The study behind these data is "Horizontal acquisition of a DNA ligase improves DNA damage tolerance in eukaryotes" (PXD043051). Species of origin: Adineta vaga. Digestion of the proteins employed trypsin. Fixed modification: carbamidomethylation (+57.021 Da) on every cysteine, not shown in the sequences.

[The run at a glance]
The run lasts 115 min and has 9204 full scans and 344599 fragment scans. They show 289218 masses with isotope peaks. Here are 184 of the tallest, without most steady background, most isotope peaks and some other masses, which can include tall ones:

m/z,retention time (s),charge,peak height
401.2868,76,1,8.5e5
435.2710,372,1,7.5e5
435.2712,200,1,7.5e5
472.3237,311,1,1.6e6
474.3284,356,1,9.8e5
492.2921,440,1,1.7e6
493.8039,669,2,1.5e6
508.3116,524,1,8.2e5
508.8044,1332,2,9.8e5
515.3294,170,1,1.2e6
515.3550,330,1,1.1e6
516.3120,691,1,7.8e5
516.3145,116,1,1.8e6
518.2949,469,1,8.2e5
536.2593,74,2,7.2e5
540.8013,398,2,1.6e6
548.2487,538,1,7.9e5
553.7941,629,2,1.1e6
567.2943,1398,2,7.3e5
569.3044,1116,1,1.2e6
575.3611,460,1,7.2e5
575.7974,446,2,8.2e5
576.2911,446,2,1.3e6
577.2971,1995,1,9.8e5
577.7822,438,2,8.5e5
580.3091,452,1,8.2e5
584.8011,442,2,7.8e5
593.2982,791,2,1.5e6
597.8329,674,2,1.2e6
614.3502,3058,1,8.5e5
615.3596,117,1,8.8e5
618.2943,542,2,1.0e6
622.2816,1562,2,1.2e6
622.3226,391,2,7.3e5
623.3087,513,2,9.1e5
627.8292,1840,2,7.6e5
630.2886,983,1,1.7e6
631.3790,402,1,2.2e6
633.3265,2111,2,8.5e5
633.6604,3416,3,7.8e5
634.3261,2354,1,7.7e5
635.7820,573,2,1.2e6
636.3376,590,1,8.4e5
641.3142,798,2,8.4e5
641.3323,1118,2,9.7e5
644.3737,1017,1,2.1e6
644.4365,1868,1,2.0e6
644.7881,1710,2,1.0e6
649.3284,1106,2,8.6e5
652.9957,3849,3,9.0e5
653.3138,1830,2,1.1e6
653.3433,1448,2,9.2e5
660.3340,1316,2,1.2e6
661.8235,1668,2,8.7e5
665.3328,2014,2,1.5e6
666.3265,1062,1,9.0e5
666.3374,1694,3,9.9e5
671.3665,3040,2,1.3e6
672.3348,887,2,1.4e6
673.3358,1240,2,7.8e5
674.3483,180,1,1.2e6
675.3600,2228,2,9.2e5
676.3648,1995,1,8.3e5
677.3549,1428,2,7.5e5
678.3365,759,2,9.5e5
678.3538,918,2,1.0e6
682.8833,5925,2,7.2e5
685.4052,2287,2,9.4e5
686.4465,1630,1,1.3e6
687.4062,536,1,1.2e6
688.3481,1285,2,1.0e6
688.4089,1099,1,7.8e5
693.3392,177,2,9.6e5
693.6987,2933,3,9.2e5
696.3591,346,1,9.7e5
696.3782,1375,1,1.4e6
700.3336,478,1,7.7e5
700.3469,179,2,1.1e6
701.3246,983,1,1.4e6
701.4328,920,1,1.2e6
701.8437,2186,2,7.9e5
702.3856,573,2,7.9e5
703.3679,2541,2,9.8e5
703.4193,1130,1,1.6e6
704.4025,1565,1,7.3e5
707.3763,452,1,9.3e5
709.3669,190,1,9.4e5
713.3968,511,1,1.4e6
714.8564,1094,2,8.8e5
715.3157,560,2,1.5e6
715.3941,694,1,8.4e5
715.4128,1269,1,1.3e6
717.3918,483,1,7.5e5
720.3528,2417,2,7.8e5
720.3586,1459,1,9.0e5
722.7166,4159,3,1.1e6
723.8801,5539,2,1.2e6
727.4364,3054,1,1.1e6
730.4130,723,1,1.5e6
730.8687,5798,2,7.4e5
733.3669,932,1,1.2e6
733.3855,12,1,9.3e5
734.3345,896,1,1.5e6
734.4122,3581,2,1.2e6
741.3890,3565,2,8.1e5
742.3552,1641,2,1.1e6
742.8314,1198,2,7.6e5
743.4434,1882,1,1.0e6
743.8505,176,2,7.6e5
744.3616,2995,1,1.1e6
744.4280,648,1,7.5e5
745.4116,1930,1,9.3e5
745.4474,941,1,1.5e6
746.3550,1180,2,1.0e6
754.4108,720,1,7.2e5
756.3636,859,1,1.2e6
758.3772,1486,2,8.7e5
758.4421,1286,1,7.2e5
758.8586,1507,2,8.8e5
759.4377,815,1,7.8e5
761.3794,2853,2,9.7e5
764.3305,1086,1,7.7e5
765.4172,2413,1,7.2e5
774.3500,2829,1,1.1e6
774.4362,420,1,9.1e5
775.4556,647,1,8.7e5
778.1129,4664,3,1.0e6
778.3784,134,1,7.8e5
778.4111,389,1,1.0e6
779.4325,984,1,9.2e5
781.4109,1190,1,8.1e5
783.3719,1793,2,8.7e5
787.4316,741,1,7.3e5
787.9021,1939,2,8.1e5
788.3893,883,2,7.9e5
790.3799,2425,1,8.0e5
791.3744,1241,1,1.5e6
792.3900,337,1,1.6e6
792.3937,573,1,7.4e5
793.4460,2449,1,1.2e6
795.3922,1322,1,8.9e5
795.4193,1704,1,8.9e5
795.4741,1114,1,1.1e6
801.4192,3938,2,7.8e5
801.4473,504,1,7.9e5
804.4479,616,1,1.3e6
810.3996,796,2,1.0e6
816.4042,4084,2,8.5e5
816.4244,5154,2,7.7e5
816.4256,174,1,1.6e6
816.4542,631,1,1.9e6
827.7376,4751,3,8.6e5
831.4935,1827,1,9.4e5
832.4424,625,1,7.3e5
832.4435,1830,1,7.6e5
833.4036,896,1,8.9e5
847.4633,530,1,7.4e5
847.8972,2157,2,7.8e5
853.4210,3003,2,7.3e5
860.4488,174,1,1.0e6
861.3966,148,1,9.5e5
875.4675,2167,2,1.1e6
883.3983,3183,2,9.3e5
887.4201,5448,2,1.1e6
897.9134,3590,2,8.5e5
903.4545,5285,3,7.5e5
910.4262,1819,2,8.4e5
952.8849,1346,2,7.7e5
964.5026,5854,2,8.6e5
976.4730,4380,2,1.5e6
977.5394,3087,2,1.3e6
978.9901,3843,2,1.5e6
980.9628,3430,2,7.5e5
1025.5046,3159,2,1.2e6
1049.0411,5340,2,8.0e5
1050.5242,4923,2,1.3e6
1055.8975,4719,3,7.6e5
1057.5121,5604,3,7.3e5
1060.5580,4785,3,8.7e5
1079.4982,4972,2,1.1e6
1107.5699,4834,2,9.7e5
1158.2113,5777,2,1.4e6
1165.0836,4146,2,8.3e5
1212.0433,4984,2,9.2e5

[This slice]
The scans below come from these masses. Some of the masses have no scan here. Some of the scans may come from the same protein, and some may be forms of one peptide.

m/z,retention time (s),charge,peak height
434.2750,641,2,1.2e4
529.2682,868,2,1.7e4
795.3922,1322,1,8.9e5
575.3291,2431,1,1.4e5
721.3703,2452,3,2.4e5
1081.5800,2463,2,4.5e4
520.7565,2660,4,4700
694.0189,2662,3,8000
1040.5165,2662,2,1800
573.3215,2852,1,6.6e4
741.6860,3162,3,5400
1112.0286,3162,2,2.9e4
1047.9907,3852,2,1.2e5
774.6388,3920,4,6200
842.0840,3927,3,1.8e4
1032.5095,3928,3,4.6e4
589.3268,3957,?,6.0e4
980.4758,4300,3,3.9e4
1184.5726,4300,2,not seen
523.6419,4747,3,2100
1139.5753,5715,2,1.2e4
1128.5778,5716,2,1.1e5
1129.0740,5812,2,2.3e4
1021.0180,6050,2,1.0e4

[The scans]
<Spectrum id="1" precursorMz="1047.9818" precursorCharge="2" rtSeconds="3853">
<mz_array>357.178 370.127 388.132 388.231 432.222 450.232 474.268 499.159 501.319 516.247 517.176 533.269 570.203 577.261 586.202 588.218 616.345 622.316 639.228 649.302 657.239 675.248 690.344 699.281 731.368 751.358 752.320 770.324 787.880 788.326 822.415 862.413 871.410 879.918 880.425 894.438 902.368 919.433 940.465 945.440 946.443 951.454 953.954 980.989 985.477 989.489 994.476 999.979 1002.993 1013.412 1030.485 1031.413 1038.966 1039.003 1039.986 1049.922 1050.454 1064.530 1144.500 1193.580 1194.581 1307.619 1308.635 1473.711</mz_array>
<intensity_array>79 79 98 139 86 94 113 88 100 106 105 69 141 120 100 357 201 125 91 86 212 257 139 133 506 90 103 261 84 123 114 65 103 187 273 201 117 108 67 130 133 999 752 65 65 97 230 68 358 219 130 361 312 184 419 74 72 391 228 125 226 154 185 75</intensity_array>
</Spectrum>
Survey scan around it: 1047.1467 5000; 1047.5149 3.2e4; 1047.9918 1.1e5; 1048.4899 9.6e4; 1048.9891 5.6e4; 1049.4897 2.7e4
Peptide call: EEEEASLNEIGYDDIGGVR (confidence 99%)
What each peak is: [(357.178, "int(LNE)"), (370.127, "b3-H2O"), (388.132, "b3"), (388.231, "y4"), (499.159, "b4-H2O"), (501.319, "y5"), (517.176, "b4"), (570.203, "b5-H2O"), (588.218, "b5"), (616.345, "y6"), (657.239, "b6-H2O"), (675.248, "b6"), (731.368, "y7"), (770.324, "b7-H2O"), (788.326, "b7"), (894.438, "y8"), (902.368, "b8"), (951.454, "y9"), (1013.412, "b9-H2O"), (1031.413, "b9"), (1038.966, "precursor-H2O++"), (1064.530, "y10"), (1144.500, "b10"), (1193.580, "y11"), (1307.619, "y12")]

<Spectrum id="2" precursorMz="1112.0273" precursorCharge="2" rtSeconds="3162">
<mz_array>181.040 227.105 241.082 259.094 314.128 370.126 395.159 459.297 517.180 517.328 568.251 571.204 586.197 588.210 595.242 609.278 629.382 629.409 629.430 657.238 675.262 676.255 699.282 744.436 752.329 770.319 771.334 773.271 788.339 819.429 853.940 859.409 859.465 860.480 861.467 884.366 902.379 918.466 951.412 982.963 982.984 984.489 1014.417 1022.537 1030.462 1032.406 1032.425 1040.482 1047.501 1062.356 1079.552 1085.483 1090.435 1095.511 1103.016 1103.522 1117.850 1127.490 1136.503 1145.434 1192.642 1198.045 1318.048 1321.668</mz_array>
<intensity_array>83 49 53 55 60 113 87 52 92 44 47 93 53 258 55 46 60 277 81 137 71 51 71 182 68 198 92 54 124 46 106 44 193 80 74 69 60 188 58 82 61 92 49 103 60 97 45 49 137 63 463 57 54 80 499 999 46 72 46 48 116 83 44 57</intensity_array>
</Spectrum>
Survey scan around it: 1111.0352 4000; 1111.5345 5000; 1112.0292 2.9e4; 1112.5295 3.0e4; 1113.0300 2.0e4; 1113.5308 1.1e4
Compared with scan 1, this peptide measures about 128.09 Da heavier. The peaks in common include that scan's b4, b5, b7 and b8. Shifted by that mass: that scan's y5 to 629.409 (y6 here), y6 to 744.436 (y7 here), y7 to 859.465 (y8 here), y8 to 1022.537 (y9 here), y9 to 1079.552 (y10 here).
Peptide call: EEEEASLNEIGYDDIGGVRK (confidence 99%)
What each peak is: [(241.082, "b2-H2O"), (259.094, "b2"), (370.126, "b3-H2O"), (459.297, "y4"), (517.180, "b4"), (588.210, "b5"), (629.409, "y6"), (657.238, "b6-H2O"), (744.436, "y7"), (770.319, "b7-H2O"), (788.339, "b7"), (853.940, "y16++"), (859.465, "y8"), (884.366, "b8-H2O"), (902.379, "b8"), (918.466, "y17++"), (982.984, "y18++"), (1022.537, "y9"), (1030.462, "b19-NH3++"), (1047.501, "y19++"), (1079.552, "y10"), (1103.016, "precursor-H2O++"), (1103.522, "precursor-NH3++"), (1127.490, "b10-NH3"), (1192.642, "y11"), (1321.668, "y12")]

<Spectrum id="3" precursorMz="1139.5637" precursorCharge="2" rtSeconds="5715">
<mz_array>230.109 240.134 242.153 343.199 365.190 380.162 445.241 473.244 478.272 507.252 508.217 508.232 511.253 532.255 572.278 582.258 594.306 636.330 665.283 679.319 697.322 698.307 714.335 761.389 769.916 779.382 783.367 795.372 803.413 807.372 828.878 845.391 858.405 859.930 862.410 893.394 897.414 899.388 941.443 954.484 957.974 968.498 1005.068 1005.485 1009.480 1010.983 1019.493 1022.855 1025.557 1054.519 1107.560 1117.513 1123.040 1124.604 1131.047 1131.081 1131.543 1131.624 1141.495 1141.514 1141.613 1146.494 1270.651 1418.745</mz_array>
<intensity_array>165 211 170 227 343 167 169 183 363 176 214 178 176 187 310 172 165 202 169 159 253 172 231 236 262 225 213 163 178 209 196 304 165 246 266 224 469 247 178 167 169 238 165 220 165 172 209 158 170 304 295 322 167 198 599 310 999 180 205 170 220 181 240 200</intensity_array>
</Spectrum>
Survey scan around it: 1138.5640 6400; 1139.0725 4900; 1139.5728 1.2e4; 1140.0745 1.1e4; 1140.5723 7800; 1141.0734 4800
Peptide call: AVANETGAFFFLINGPEIMSK with a sodium ion in place of a proton (+21.982 Da); the site is not settled (confidence 40%); alternatively something unlisted (confidence 60%)
What each peak is: [(242.153, "b3"), (365.190, "y3"), (478.272, "y4"), (697.322, "b8-NH3"), (714.335, "b8"), (783.367, "y7"), (897.414, "y8"), (1054.519, "y19++"), (1131.047, "precursor-NH3++"), (1131.543, "precursor-NH3++ 13C"), (1270.651, "y11")]

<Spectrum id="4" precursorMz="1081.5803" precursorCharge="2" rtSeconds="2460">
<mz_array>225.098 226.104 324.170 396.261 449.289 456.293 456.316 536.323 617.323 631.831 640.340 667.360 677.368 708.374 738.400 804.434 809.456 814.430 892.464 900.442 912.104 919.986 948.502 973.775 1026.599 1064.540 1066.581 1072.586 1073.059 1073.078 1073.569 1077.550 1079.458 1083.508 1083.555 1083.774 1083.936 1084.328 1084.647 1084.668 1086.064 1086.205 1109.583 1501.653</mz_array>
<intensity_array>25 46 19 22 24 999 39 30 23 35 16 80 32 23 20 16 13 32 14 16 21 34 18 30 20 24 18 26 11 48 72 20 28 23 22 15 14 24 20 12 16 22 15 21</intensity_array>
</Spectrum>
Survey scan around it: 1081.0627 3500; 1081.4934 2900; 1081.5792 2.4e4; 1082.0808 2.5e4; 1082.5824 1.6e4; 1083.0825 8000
Peptide call: SHVIVMAATNRPNSIDPALR (confidence 90%)
What each peak is: [(225.098, "b2"), (324.170, "b3"), (449.289, "int(HVIV)"), (456.293, "y4"), (536.323, "b5"), (667.360, "b6"), (677.368, "y12++"), (738.400, "b7"), (892.464, "b9-H2O"), (1072.586, "precursor-H2O++"), (1073.059, "precursor-NH3++")]

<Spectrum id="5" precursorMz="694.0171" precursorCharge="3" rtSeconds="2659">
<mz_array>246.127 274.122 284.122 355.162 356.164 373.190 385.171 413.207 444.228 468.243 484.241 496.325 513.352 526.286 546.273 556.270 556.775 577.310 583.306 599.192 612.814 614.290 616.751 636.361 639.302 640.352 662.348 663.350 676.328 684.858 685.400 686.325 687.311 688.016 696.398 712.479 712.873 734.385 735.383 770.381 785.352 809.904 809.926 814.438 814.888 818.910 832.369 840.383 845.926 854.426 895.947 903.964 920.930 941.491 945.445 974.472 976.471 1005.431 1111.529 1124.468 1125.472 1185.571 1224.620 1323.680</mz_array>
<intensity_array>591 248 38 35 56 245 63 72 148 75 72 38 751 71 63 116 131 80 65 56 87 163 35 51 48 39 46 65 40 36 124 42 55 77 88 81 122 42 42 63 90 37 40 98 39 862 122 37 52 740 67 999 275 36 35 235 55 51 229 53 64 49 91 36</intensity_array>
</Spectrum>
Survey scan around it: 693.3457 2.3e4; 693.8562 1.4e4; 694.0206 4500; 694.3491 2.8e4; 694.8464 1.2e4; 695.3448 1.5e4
Peptide call: CIVAPDTVIHCEGDPIKR (confidence 99%)
What each peak is: [(246.127, "a2"), (274.122, "b2"), (373.190, "b3"), (385.171, "int(APDT)"), (444.228, "b4"), (496.325, "y4-NH3"), (513.352, "y4"), (526.286, "int(PDTVI)"), (556.270, "y9++"), (556.775, "y9++ 13C"), (612.814, "y10++"), (662.348, "y11++"), (663.350, "int(PDTVIH)"), (685.400, "y6"), (688.016, "precursor-H2O+++"), (712.873, "y12++"), (770.381, "y13++"), (809.904, "y14-H2O++"), (814.438, "y7"), (818.910, "y14++"), (845.926, "y15-NH3++"), (854.426, "y15++"), (903.964, "y16++"), (974.472, "y8"), (1111.529, "y9"), (1224.620, "y10"), (1323.680, "y11")]

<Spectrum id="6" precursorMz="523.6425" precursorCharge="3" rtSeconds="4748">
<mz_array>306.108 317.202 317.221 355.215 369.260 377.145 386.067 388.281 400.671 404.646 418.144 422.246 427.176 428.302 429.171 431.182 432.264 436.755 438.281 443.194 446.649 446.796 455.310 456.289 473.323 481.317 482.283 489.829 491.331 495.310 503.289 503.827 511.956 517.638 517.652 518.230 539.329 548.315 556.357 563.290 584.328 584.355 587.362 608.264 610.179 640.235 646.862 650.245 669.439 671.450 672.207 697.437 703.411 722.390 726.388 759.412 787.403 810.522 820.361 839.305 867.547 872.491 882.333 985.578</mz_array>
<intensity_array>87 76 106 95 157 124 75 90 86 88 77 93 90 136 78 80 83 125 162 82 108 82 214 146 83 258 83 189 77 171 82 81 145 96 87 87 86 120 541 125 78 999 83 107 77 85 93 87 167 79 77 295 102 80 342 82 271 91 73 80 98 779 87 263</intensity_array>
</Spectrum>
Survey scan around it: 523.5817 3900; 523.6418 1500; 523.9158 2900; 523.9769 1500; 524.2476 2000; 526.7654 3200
Peptide call: RIVSQLLT[Dehydrated]LMDGLK (confidence 85%); alternatively something unlisted (confidence 15%)
What each peak is: [(317.221, "y3"), (369.260, "b3"), (428.302, "a4"), (436.755, "y8++"), (438.281, "b4-H2O"), (456.289, "b4"), (495.310, "b9-NH3++"), (503.827, "b9++"), (517.638, "precursor-H2O+++"), (548.315, "y10-H2O++"), (556.357, "a5"), (563.290, "y5"), (584.355, "b5"), (646.862, "b12-NH3++"), (697.437, "b6"), (759.412, "y7"), (810.522, "b7"), (872.491, "y8"), (985.578, "y9")]

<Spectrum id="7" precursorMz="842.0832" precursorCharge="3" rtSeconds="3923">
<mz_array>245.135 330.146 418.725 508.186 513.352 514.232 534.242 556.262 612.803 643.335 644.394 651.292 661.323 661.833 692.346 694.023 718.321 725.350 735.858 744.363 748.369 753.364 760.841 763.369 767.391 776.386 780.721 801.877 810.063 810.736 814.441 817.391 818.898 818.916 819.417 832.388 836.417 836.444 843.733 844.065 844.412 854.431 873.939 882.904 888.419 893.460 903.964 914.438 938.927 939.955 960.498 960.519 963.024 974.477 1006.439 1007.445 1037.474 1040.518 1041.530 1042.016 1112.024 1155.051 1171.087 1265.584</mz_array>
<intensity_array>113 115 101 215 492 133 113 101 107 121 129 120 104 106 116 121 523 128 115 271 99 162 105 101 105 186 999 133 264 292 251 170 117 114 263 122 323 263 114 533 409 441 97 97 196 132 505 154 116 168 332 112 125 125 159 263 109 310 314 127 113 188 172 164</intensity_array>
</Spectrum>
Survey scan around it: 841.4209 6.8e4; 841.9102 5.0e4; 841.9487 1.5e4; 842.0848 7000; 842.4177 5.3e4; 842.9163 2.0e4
Against scan 5, this peptide measures about 444.20 Da heavier. Recurring here: scan 5's y4, y7, y8, y9++, y10++, y14++, y15++ and y16++. Shifted by that mass: that scan's b2 to 718.321 (b6 here), b3 to 817.391 (b7 here), b4 to 888.419 (b8 here).
Peptide call: PSPYCIVAPDTVIHCEGDPIKR (confidence 90%)
What each peak is: [(508.186, "int(SPYC)"), (513.352, "y4"), (556.262, "y9++"), (612.803, "y10++"), (718.321, "b6"), (748.369, "y19+++"), (780.721, "y20+++"), (814.441, "y7"), (817.391, "b7"), (818.916, "y14++"), (836.417, "precursor-NH3+++"), (854.431, "y15++"), (888.419, "b8"), (903.964, "y16++"), (960.498, "y17++"), (974.477, "y8"), (1006.439, "b18++"), (1040.518, "y18++")]

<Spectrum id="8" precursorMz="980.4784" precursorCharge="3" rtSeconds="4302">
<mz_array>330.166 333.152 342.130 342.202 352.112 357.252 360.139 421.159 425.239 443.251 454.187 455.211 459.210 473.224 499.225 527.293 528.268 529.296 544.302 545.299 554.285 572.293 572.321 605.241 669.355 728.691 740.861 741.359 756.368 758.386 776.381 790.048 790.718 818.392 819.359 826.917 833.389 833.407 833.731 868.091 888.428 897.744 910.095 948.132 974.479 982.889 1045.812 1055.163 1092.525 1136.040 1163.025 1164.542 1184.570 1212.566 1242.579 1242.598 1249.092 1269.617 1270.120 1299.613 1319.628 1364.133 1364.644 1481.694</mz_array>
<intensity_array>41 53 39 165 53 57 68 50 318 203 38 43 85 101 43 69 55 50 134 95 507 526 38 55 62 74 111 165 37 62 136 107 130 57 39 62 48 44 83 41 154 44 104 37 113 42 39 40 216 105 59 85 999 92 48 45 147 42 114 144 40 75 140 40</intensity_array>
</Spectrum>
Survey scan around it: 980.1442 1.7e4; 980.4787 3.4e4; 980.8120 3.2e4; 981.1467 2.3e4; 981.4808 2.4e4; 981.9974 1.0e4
Peptide call: VIETEPSPYCIVAPDTVIHCEGDPIK (confidence 90%)
What each peak is: [(342.130, "int(ETE-H2O)"), (342.202, "b3"), (357.252, "y3"), (360.139, "int(ETE)"), (425.239, "b4-H2O"), (443.251, "b4"), (473.224, "int(IETE)"), (529.296, "y5"), (544.302, "a5"), (554.285, "b5-H2O"), (572.293, "b5"), (605.241, "int(PSPYC)"), (669.355, "b6"), (740.861, "y13++"), (741.359, "y13++ 13C"), (756.368, "b7"), (776.381, "y14++"), (974.479, "precursor-H2O+++"), (1092.525, "y19++"), (1136.040, "y20++"), (1184.570, "y21++"), (1249.092, "y22++"), (1299.613, "y23++"), (1364.133, "y24++"), (1364.644, "y24++ 13C")]

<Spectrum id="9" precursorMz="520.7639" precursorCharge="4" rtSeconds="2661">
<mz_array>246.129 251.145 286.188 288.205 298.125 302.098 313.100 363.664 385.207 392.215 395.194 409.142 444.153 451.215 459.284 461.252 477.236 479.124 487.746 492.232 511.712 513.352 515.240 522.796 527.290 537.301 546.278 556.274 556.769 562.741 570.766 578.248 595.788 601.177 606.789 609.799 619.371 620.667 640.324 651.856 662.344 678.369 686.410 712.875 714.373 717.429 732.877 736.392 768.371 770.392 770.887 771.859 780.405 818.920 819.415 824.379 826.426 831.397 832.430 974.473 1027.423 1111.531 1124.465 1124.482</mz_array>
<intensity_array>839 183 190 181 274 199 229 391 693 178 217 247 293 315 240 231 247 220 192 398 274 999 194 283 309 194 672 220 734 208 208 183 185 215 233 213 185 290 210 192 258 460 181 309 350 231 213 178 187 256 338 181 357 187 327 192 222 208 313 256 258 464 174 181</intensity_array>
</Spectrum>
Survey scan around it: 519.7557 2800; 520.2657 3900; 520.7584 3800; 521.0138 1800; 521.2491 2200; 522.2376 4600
The same neutral mass as scan 5, in a different charge state and at about the same time. The peaks in common include that scan's y4, y8, y9, y9++, y11++, y12++, y13++ and y14++.
Peptide call: CIVAPDTVIHCEGDPIKR (confidence 90%)
What each peak is: [(246.129, "a2"), (286.188, "y2-NH3"), (302.098, "int(EGD)"), (487.746, "y8++"), (513.352, "y4"), (546.278, "y14+++"), (556.274, "y9++"), (662.344, "y11++"), (712.875, "y12++"), (770.392, "y13++"), (770.887, "y13++ 13C"), (818.920, "y14++"), (819.415, "y14++ 13C"), (974.473, "y8"), (1111.531, "y9")]

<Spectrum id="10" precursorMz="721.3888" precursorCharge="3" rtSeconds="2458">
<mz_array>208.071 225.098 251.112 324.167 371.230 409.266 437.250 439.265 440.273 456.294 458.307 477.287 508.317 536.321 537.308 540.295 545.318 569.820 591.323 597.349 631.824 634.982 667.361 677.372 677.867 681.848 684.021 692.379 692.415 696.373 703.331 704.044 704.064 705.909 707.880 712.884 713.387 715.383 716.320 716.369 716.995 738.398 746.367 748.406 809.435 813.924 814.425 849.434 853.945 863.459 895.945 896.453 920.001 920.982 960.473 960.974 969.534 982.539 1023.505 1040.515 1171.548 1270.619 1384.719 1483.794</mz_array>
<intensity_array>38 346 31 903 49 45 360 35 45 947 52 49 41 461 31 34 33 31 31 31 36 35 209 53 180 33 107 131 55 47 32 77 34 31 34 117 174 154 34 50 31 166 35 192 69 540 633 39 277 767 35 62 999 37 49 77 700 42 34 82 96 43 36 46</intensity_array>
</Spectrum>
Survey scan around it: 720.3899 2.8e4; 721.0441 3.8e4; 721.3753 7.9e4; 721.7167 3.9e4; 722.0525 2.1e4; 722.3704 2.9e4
Same neutral mass as scan 4, in a different charge state and at about the same time. Recurring here: that scan's b2, b3, b5, b6, b7, y4 and y12++.
Peptide call: SHVIVMAATNRPNSIDPALR (confidence 99%)
What each peak is: [(225.098, "b2"), (324.167, "b3"), (437.250, "b4"), (439.265, "y4-NH3"), (456.294, "y4"), (536.321, "b5"), (569.820, "y10++"), (667.361, "b6"), (677.372, "y12++"), (692.379, "y19+++"), (712.884, "y13++"), (713.387, "y13++ 13C"), (715.383, "precursor-H2O+++"), (738.398, "b7"), (748.406, "y14++"), (809.435, "b8"), (813.924, "y15++"), (814.425, "y15++ 13C"), (853.945, "b16++"), (863.459, "y16++"), (920.001, "y17++"), (969.534, "y18++"), (982.539, "y9")]

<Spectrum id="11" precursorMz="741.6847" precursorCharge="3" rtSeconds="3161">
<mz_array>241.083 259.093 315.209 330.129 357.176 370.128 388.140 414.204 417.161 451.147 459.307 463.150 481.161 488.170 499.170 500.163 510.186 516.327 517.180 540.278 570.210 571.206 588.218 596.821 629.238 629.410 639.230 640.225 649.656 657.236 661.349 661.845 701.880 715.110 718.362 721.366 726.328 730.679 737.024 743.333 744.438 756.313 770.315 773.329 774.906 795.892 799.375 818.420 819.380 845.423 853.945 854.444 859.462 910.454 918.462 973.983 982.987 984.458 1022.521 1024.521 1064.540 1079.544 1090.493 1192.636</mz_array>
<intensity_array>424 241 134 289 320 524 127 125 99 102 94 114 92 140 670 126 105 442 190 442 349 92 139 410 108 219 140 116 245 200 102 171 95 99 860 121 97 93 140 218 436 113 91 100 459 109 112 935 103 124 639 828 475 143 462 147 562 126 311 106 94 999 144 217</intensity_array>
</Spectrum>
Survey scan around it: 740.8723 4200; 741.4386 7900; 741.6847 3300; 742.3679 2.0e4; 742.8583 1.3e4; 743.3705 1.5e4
Same neutral mass as scan 2, at another charge and at about the same time. Shared peaks include scan 2's y7, y8, y9, y10, y11, y16++, y17++ and y18++.
Peptide call: EEEEASLNEIGYDDIGGVRK (confidence 99%)
What each peak is: [(241.083, "b2-H2O"), (259.093, "b2"), (315.209, "y6++"), (330.129, "int(EEA)"), (357.176, "int(LNE)"), (370.128, "b3-H2O"), (388.140, "b3"), (417.161, "int(EEAS)"), (451.147, "int(GYDD)"), (459.307, "y4"), (499.170, "b4-H2O"), (516.327, "y5"), (517.180, "b4"), (540.278, "y10++"), (570.210, "b5-H2O"), (588.218, "b5"), (596.821, "y11++"), (629.410, "y6"), (657.236, "b6-H2O"), (661.349, "y12++"), (718.362, "y13++"), (744.438, "y7"), (770.315, "b7-H2O"), (774.906, "y14++"), (818.420, "y15++"), (845.423, "y16-NH3++"), (853.945, "y16++"), (854.444, "y16++ 13C"), (859.462, "y8"), (918.462, "y17++"), (973.983, "y18-H2O++"), (982.987, "y18++"), (1022.521, "y9"), (1079.544, "y10"), (1192.636, "y11")]

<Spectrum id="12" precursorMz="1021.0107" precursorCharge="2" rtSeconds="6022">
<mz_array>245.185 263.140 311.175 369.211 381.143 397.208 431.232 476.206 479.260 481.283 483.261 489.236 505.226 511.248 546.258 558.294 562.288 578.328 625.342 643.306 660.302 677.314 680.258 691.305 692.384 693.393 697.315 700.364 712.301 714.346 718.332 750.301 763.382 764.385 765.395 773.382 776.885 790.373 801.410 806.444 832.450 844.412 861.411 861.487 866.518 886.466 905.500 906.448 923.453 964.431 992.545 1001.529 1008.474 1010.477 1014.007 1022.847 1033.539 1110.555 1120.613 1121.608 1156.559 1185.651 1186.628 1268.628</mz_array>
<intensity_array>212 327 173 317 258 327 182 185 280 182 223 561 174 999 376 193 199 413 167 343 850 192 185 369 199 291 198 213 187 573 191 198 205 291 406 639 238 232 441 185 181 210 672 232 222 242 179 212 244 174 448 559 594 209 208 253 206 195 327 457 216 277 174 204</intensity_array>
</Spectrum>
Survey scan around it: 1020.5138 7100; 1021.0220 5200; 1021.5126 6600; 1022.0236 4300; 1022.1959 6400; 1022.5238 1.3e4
Peptide call: AVANETGAFFFLINGPEIM (confidence 99%)
What each peak is: [(263.140, "y2"), (397.208, "int(GPEI)"), (489.236, "y4"), (546.258, "y5"), (643.306, "b7"), (660.302, "y6"), (697.315, "b8-NH3"), (714.346, "b8"), (773.382, "y7"), (861.411, "b9"), (886.466, "y8"), (1008.474, "b10"), (1033.539, "y9"), (1268.628, "b12")]

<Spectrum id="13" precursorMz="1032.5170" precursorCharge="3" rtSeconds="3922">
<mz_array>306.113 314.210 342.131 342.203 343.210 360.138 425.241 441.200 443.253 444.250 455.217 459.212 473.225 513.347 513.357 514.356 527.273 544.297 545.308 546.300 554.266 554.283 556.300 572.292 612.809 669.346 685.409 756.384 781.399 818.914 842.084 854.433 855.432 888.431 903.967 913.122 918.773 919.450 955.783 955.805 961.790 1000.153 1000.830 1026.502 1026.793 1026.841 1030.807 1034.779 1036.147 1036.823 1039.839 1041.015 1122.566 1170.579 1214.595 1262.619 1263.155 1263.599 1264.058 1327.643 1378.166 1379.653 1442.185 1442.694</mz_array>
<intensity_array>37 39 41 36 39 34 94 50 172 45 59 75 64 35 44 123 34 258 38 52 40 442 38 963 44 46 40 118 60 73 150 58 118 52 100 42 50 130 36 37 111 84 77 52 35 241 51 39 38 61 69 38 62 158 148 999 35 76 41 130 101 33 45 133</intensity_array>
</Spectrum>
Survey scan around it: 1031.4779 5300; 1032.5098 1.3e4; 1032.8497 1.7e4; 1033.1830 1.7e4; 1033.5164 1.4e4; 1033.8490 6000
Against scan 8, this peptide measures about 156.12 Da heavier. Recurring here: scan 8's b3, b4, b5, b6 and b7. Moved by the same mass, divided by the ion's charge: scan 8's y5 to 685.409 (y6 here), y13++ to 818.914 (y14++ here), y14++ to 854.433 (y15++ here), y19++ to 1170.579 (y20++ here), y21++ to 1262.619 (y22++ here).
Peptide call: VIETEPSPYCIVAPDTVIHCEGDPIKR (confidence 90%)
What each peak is: [(314.210, "a3"), (342.203, "b3"), (343.210, "y6++"), (425.241, "b4-H2O"), (443.253, "b4"), (473.225, "int(IETE)"), (513.347, "y4"), (544.297, "a5"), (554.283, "b5-H2O"), (572.292, "b5"), (612.809, "y10++"), (669.346, "b6"), (685.409, "y6"), (756.384, "b7"), (818.914, "y14++"), (854.433, "y15++"), (903.967, "y16++"), (961.790, "y25+++"), (1026.502, "precursor-H2O+++"), (1026.841, "precursor-NH3+++"), (1170.579, "y20++"), (1262.619, "y22++"), (1442.185, "y25++"), (1442.694, "y25++ 13C")]

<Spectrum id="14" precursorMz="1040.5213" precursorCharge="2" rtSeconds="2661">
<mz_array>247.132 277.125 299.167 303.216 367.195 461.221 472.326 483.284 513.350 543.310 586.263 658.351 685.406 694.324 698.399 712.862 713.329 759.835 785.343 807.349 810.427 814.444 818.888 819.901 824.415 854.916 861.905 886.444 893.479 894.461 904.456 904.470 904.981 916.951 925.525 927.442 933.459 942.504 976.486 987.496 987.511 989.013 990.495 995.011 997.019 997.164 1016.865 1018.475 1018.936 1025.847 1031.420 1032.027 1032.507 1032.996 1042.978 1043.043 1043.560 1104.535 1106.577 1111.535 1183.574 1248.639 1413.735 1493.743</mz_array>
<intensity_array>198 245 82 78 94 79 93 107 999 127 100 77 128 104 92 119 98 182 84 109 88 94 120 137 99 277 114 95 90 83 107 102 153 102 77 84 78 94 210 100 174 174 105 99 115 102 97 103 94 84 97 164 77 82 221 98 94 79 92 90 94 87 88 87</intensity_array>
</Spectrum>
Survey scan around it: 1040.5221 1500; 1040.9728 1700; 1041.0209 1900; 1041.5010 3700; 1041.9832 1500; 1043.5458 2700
Same neutral mass as scan 5, at another charge and at about the same time. Shared peaks include scan 5's y4, y6, y7, y9 and y12++.
Peptide call: CIVAPDTVIHCEGDPIKR (confidence 80%); alternatively something unlisted (confidence 20%)
What each peak is: [(303.216, "y2"), (513.350, "y4"), (685.406, "y6"), (712.862, "y12++"), (814.444, "y7"), (1106.577, "b10"), (1111.535, "y9")]

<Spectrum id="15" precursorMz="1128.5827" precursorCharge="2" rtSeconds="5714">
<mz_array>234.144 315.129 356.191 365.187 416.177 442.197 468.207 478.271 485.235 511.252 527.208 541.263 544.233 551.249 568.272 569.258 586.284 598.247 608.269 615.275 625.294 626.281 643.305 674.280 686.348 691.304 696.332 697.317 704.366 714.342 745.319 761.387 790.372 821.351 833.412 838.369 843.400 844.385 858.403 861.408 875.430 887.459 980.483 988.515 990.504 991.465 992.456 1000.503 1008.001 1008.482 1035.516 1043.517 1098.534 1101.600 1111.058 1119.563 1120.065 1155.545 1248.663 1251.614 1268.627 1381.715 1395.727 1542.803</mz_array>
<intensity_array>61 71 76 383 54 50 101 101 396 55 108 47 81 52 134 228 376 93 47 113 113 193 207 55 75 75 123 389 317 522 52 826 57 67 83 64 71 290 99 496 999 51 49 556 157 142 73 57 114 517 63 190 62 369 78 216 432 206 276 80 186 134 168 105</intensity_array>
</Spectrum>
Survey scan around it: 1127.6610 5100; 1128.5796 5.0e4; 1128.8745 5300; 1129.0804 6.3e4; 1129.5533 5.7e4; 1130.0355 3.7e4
Relative to scan 12, the neutral mass is about 215.14 Da heavier. Recurring here: scan 12's b7, b8, b9, b10 and b12. Moved by the same mass: that scan's y4 to 704.366 (y6 here), y5 to 761.387 (y7 here), y6 to 875.430 (y8 here), y7 to 988.515 (y9 here), y8 to 1101.600 (y10 here).
Peptide call: AVANETGAFFFLINGPEIMSK (confidence 99%)
What each peak is: [(234.144, "y2"), (315.129, "int(ANE)"), (356.191, "b4"), (365.187, "y3"), (416.177, "int(ANET)"), (468.207, "b5-NH3"), (478.271, "y4"), (485.235, "b5"), (568.272, "b6-H2O"), (569.258, "b6-NH3"), (586.284, "b6"), (625.294, "b7-H2O"), (626.281, "b7-NH3"), (643.305, "b7"), (686.348, "y6-H2O"), (696.332, "b8-H2O"), (697.317, "b8-NH3"), (704.366, "y6"), (714.342, "b8"), (761.387, "y7"), (833.412, "a9"), (843.400, "b9-H2O"), (844.385, "b9-NH3"), (858.403, "y8-NH3"), (861.408, "b9"), (875.430, "y8"), (980.483, "a10"), (988.515, "y9"), (1008.001, "y18++"), (1008.482, "b10"), (1043.517, "y19++"), (1101.600, "y10"), (1119.563, "precursor-H2O++"), (1120.065, "precursor-NH3++"), (1155.545, "b11"), (1248.663, "y11"), (1251.614, "b12-NH3"), (1268.627, "b12"), (1381.715, "b13"), (1395.727, "y12"), (1542.803, "y13")]

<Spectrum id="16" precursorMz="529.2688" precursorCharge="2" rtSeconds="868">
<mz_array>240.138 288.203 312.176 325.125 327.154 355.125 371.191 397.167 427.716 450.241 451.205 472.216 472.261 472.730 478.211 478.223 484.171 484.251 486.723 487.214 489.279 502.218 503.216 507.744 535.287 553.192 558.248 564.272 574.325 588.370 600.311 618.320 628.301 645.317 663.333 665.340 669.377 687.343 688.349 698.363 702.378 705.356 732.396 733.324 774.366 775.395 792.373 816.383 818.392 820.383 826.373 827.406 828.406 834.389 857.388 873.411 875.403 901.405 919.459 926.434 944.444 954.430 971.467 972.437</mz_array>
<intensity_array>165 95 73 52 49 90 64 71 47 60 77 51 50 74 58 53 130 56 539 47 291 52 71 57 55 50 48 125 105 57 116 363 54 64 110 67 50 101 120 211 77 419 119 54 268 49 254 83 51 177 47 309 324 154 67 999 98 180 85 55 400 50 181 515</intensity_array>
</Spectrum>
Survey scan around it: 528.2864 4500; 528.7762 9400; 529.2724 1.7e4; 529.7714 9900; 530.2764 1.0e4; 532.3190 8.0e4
Peptide call: LAGE[Dehydrated]SESNLR (confidence 70%); alternatively LAGES[Dehydrated]ESNLR (confidence 5%); alternatively something unlisted (confidence 25%)
What each peak is (best match): [(288.203, "y2"), (472.261, "y4-NH3"), (472.730, "y9++"), (489.279, "y4"), (600.311, "y5-H2O"), (618.320, "y5"), (687.343, "y6-H2O"), (705.356, "y6"), (816.383, "y7"), (873.411, "y8"), (926.434, "y9-H2O"), (944.444, "y9")]

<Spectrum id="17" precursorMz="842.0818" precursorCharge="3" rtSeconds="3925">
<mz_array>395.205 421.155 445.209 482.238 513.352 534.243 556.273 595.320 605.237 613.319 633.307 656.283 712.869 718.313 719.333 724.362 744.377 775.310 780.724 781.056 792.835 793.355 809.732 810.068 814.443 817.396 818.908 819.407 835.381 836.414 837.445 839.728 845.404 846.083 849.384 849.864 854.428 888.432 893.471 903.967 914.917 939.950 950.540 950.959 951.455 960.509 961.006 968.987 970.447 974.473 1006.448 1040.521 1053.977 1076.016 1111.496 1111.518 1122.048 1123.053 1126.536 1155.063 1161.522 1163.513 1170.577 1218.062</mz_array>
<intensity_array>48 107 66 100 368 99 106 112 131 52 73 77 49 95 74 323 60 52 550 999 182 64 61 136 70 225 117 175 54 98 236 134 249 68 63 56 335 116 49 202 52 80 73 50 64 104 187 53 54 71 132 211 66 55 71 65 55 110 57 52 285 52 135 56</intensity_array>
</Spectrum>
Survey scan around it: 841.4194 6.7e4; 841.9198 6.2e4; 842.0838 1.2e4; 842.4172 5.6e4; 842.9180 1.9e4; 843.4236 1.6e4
The same precursor as scan 7 and at about the same time. The peaks in common include scan 7's y8, y9++, y14++, y15++, y16++, y17++, y18++ and y20+++.
Peptide call: PSPYCIVAPDTVIHCEGDPIKR (confidence 99%)
What each peak is: [(421.155, "int(PYC)"), (445.209, "b4"), (513.352, "y4"), (556.273, "y9++"), (605.237, "b5"), (633.307, "int(PYCIV)"), (712.869, "y12++"), (718.313, "b6"), (780.724, "y20+++"), (781.056, "y20+++ 13C"), (809.732, "y21+++"), (810.068, "y21+++ 13C"), (814.443, "y7"), (817.396, "b7"), (818.908, "y14++"), (819.407, "y14++ 13C"), (836.414, "precursor-NH3+++"), (854.428, "y15++"), (888.432, "b8"), (903.967, "y16++"), (960.509, "y17++"), (961.006, "y17++ 13C"), (974.473, "y8"), (1006.448, "b18++"), (1040.521, "y18++"), (1111.518, "y9"), (1122.048, "y19++"), (1170.577, "y20++")]

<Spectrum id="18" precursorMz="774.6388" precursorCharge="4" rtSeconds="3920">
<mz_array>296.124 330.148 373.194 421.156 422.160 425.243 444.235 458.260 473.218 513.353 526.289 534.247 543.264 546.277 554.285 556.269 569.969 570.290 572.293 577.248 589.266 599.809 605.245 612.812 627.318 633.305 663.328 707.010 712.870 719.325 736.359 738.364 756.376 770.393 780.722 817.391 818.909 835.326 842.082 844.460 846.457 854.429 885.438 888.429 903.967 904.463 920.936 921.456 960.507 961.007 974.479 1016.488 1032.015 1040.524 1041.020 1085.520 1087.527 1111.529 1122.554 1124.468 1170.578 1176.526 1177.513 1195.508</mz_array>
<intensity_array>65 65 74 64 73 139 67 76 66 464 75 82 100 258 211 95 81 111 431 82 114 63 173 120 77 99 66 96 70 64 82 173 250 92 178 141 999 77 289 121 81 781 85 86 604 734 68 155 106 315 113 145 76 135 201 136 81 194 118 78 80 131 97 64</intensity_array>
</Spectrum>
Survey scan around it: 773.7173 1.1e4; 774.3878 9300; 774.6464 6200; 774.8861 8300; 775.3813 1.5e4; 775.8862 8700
Same neutral mass as scan 13, at another charge and at about the same time. The peaks in common include that scan's b5, b7, y4, y10++, y14++, y15++, y16++ and y20++.
Peptide call: VIETEPSPYCIVAPDTVIHCEGDPIKR (confidence 99%)
What each peak is: [(373.194, "int(CIV)"), (421.156, "int(PYC)"), (425.243, "b4-H2O"), (513.353, "y4"), (526.289, "int(PDTVI)"), (546.277, "y14+++"), (554.285, "b5-H2O"), (556.269, "y9++"), (572.293, "b5"), (612.812, "y10++"), (633.305, "int(PYCIV)"), (712.870, "y12++"), (738.364, "b7-H2O"), (756.376, "b7"), (770.393, "y13++"), (780.722, "y20+++"), (818.909, "y14++"), (842.082, "y22+++"), (854.429, "y15++"), (903.967, "y16++"), (904.463, "y16++ 13C"), (960.507, "y17++"), (974.479, "y8"), (1016.488, "b9"), (1032.015, "y18-NH3++"), (1040.524, "y18++"), (1041.020, "y18++ 13C"), (1111.529, "y9"), (1170.578, "y20++"), (1176.526, "b10")]

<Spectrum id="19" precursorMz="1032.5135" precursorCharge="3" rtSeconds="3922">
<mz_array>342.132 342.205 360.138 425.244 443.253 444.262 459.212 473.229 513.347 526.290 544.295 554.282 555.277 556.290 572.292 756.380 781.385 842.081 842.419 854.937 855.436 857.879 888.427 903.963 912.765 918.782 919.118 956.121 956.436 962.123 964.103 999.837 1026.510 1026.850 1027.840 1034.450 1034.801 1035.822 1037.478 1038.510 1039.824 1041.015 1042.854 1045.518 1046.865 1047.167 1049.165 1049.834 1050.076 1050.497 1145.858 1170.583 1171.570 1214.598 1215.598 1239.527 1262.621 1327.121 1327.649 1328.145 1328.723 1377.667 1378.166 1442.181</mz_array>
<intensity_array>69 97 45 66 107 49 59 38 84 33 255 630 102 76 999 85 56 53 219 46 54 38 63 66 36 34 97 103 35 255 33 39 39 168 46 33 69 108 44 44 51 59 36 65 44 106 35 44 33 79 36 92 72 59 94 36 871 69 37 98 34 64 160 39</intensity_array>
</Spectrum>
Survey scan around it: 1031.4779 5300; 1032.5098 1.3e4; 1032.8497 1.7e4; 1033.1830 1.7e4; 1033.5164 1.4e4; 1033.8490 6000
The same neutral mass as scan 18, in a different charge state and at about the same time. The peaks in common include that scan's b5, b7, y4, y16++ and y20++.
Peptide call: VIETEPSPYCIVAPDTVIHCEGDPIKR (confidence 90%)
What each peak is: [(342.132, "int(ETE-H2O)"), (342.205, "b3"), (360.138, "int(ETE)"), (425.244, "b4-H2O"), (443.253, "b4"), (513.347, "y4"), (526.290, "int(PDTVI)"), (544.295, "a5"), (554.282, "b5-H2O"), (572.292, "b5"), (756.380, "b7"), (903.963, "y16++"), (918.782, "y24+++"), (919.118, "y24+++ 13C"), (1026.510, "precursor-H2O+++"), (1026.850, "precursor-NH3+++"), (1170.583, "y20++"), (1262.621, "y22++"), (1327.121, "y23++"), (1377.667, "y24++"), (1378.166, "y24++ 13C"), (1442.181, "y25++")]

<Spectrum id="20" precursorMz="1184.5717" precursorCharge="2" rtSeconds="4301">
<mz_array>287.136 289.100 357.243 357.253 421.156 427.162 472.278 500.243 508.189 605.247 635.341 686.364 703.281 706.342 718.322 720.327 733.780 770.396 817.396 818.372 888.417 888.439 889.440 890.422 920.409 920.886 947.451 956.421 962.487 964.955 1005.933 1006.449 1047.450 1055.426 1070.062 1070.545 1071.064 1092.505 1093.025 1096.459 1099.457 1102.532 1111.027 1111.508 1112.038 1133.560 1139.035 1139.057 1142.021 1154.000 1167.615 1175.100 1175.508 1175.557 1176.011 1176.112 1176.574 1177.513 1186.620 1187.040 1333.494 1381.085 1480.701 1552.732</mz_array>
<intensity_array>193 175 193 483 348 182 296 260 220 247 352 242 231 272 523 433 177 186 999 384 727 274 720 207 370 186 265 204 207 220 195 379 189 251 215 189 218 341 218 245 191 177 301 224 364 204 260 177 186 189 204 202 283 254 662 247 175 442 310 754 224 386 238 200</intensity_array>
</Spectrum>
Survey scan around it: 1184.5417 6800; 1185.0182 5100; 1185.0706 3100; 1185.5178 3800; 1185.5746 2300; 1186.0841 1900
Compared with scan 17, the neutral mass is about 156.09 Da lighter. Recurring here: scan 17's b5, b6, b7, b8 and b18++. Shifted by that mass, divided by the ion's charge: that scan's y4 to 357.253 (y3 here), y8 to 818.372 (y7 here), y18++ to 962.487 (y17++ here), y20++ to 1092.505 (y19++ here).
Peptide call: PSPYCIVAPDTVIHCEGDPIK (confidence 99%)
What each peak is: [(357.253, "y3"), (421.156, "int(PYC)"), (472.278, "y4"), (508.189, "int(SPYC)"), (605.247, "b5"), (718.322, "b6"), (817.396, "b7"), (818.372, "y7"), (888.439, "b8"), (920.409, "b16++"), (962.487, "y17++"), (1006.449, "b18++"), (1092.505, "y19++"), (1102.532, "b20-H2O++"), (1111.508, "b20++"), (1175.557, "precursor-H2O++"), (1480.701, "y13")]

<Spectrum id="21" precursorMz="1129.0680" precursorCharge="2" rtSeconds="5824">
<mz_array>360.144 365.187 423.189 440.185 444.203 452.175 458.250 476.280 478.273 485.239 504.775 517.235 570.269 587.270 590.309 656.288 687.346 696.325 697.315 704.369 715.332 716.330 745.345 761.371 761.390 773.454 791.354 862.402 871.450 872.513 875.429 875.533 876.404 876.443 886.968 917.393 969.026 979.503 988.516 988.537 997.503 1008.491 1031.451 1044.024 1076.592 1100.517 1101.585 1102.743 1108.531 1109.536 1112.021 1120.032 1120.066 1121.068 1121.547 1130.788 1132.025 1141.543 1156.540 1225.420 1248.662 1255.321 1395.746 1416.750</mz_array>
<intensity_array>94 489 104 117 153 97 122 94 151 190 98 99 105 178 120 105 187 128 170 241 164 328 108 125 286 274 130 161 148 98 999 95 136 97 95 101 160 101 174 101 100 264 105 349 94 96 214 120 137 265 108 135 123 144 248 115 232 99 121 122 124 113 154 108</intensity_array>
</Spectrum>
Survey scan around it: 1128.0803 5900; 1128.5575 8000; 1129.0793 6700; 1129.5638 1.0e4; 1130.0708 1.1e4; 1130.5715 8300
Against scan 15, this peptide measures about 0.97 Da heavier. Shared peaks include scan 15's y4, y6, y7, y8, y9, y10, y11 and y12. Shifted by that mass, divided by the ion's charge: that scan's b11 to 1156.540, y18++ to 1008.491, y19++ to 1044.024.
Peptide call: AVAN[Deamidated]ETGAFFFLINGPEIMSK (confidence 75%); alternatively something unlisted (confidence 25%)
What each peak is: [(365.187, "y3"), (478.273, "y4"), (587.270, "b6"), (687.346, "y6-NH3"), (697.315, "b8-H2O"), (704.369, "y6"), (715.332, "b8"), (761.390, "y7"), (862.402, "b9"), (875.429, "y8"), (988.516, "y9"), (1008.491, "y18++"), (1044.024, "y19++"), (1101.585, "y10"), (1120.066, "precursor-H2O++"), (1156.540, "b11"), (1248.662, "y11"), (1395.746, "y12")]

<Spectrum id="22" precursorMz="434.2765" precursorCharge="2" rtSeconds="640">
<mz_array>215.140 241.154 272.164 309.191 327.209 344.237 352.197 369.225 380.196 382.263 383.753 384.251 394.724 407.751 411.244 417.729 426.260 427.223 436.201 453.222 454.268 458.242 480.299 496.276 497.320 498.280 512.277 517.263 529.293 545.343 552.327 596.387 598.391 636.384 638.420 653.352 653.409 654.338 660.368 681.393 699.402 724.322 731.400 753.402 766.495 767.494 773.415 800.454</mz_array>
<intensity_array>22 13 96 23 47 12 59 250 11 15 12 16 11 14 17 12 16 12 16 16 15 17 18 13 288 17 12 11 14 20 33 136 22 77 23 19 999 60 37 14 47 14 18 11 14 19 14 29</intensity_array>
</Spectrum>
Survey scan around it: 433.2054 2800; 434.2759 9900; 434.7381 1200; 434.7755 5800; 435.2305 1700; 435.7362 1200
Peptide call: TIGVKPPR (confidence 99%)
What each peak is: [(215.140, "b2"), (272.164, "b3"), (327.209, "y6++"), (352.197, "y3-NH3"), (369.225, "y3"), (383.753, "y7++"), (480.299, "y4-NH3"), (497.320, "y4"), (636.384, "y6-NH3"), (653.409, "y6"), (766.495, "y7")]

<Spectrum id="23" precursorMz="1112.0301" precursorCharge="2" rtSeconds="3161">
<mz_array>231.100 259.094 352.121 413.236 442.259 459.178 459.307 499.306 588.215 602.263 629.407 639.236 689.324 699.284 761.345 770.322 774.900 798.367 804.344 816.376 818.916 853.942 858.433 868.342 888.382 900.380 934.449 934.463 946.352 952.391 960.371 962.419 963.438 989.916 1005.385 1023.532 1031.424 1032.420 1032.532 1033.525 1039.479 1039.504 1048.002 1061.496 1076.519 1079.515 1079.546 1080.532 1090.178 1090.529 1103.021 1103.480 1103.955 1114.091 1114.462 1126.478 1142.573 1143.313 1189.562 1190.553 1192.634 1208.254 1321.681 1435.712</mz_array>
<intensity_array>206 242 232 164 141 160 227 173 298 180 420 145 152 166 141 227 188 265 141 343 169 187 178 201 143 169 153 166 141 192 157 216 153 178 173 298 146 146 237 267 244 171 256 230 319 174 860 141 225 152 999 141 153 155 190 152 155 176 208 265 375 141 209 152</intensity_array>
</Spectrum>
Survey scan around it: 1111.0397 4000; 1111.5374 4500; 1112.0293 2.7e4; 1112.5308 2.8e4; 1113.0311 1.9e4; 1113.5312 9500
The same precursor as scan 2 and at about the same time. Shared peaks include scan 2's b2, b5, y4, y6, y10, y11, y12 and y16++.
Peptide call: EEEEASLNEIGYDDIGGVRK (confidence 99%)
What each peak is: [(231.100, "a2"), (259.094, "b2"), (459.307, "y4"), (499.306, "y5-NH3"), (588.215, "b5"), (629.407, "y6"), (770.322, "b7-H2O"), (774.900, "y14++"), (853.942, "y16++"), (1031.424, "b9"), (1032.420, "b9 13C"), (1079.546, "y10"), (1103.021, "precursor-H2O++"), (1126.478, "b10-H2O"), (1192.634, "y11"), (1321.681, "y12"), (1435.712, "y13")]

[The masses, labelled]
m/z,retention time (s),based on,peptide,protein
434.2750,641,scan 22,TIGVKPPR,vesicle-fusing ATPase (A0A814WHL4)
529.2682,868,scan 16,LAGE[Dehydrated]SESNLR (uncertain),"vesicle-fusing ATPase (A0A814WHL4), if the peptide is right"
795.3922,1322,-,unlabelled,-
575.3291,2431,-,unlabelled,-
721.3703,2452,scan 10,SHVIVMAATNRPNSIDPALR,vesicle-fusing ATPase (A0A814WHL4)
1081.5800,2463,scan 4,SHVIVMAATNRPNSIDPALR,vesicle-fusing ATPase (A0A814WHL4)
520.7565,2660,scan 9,CIVAPDTVIHCEGDPIKR,vesicle-fusing ATPase (A0A814WHL4)
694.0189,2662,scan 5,CIVAPDTVIHCEGDPIKR,vesicle-fusing ATPase (A0A814WHL4)
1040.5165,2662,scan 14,CIVAPDTVIHCEGDPIKR (uncertain),"vesicle-fusing ATPase (A0A814WHL4), if the peptide is right"
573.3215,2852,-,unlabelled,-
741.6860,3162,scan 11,EEEEASLNEIGYDDIGGVRK,vesicle-fusing ATPase (A0A814WHL4)
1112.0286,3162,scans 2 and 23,EEEEASLNEIGYDDIGGVRK,vesicle-fusing ATPase (A0A814WHL4)
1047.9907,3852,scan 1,EEEEASLNEIGYDDIGGVR,vesicle-fusing ATPase (A0A814WHL4)
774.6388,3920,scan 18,VIETEPSPYCIVAPDTVIHCEGDPIKR,vesicle-fusing ATPase (A0A814WHL4)
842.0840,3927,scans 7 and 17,PSPYCIVAPDTVIHCEGDPIKR,vesicle-fusing ATPase (A0A814WHL4)
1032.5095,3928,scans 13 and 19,VIETEPSPYCIVAPDTVIHCEGDPIKR,vesicle-fusing ATPase (A0A814WHL4)
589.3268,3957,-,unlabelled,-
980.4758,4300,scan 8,VIETEPSPYCIVAPDTVIHCEGDPIK,vesicle-fusing ATPase (A0A814WHL4)
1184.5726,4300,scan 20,PSPYCIVAPDTVIHCEGDPIK,vesicle-fusing ATPase (A0A814WHL4)
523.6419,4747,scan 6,RIVSQLLT[Dehydrated]LMDGLK,vesicle-fusing ATPase (A0A814WHL4)
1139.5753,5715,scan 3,"AVANETGAFFFLINGPEIMSK and a sodium ion in place of a proton (+21.982 Da), position not fixed by the fragments (only a guess)","vesicle-fusing ATPase (A0A814WHL4), if the peptide is right"
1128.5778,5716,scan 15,AVANETGAFFFLINGPEIMSK,vesicle-fusing ATPase (A0A814WHL4)
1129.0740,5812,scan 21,AVAN[Deamidated]ETGAFFFLINGPEIMSK (uncertain),"vesicle-fusing ATPase (A0A814WHL4), if the peptide is right"
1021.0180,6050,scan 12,AVANETGAFFFLINGPEIM,vesicle-fusing ATPase (A0A814WHL4)

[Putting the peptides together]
- Scans 1, 2, 4, 5, 6, 7, 8, 9, 10, 11, 12, 13, 15, 17, 18, 19, 20, 22 and 23: 12 peptides of vesicle-fusing ATPase (EDS130_LOCUS25539, A0A814WHL4, Adineta ricciae). These scans cover residues 166-212, 233-240, 258-278, 324-337 and 340-359 of its 808 residues. Scans 3, 14, 16 and 21 may belong here too.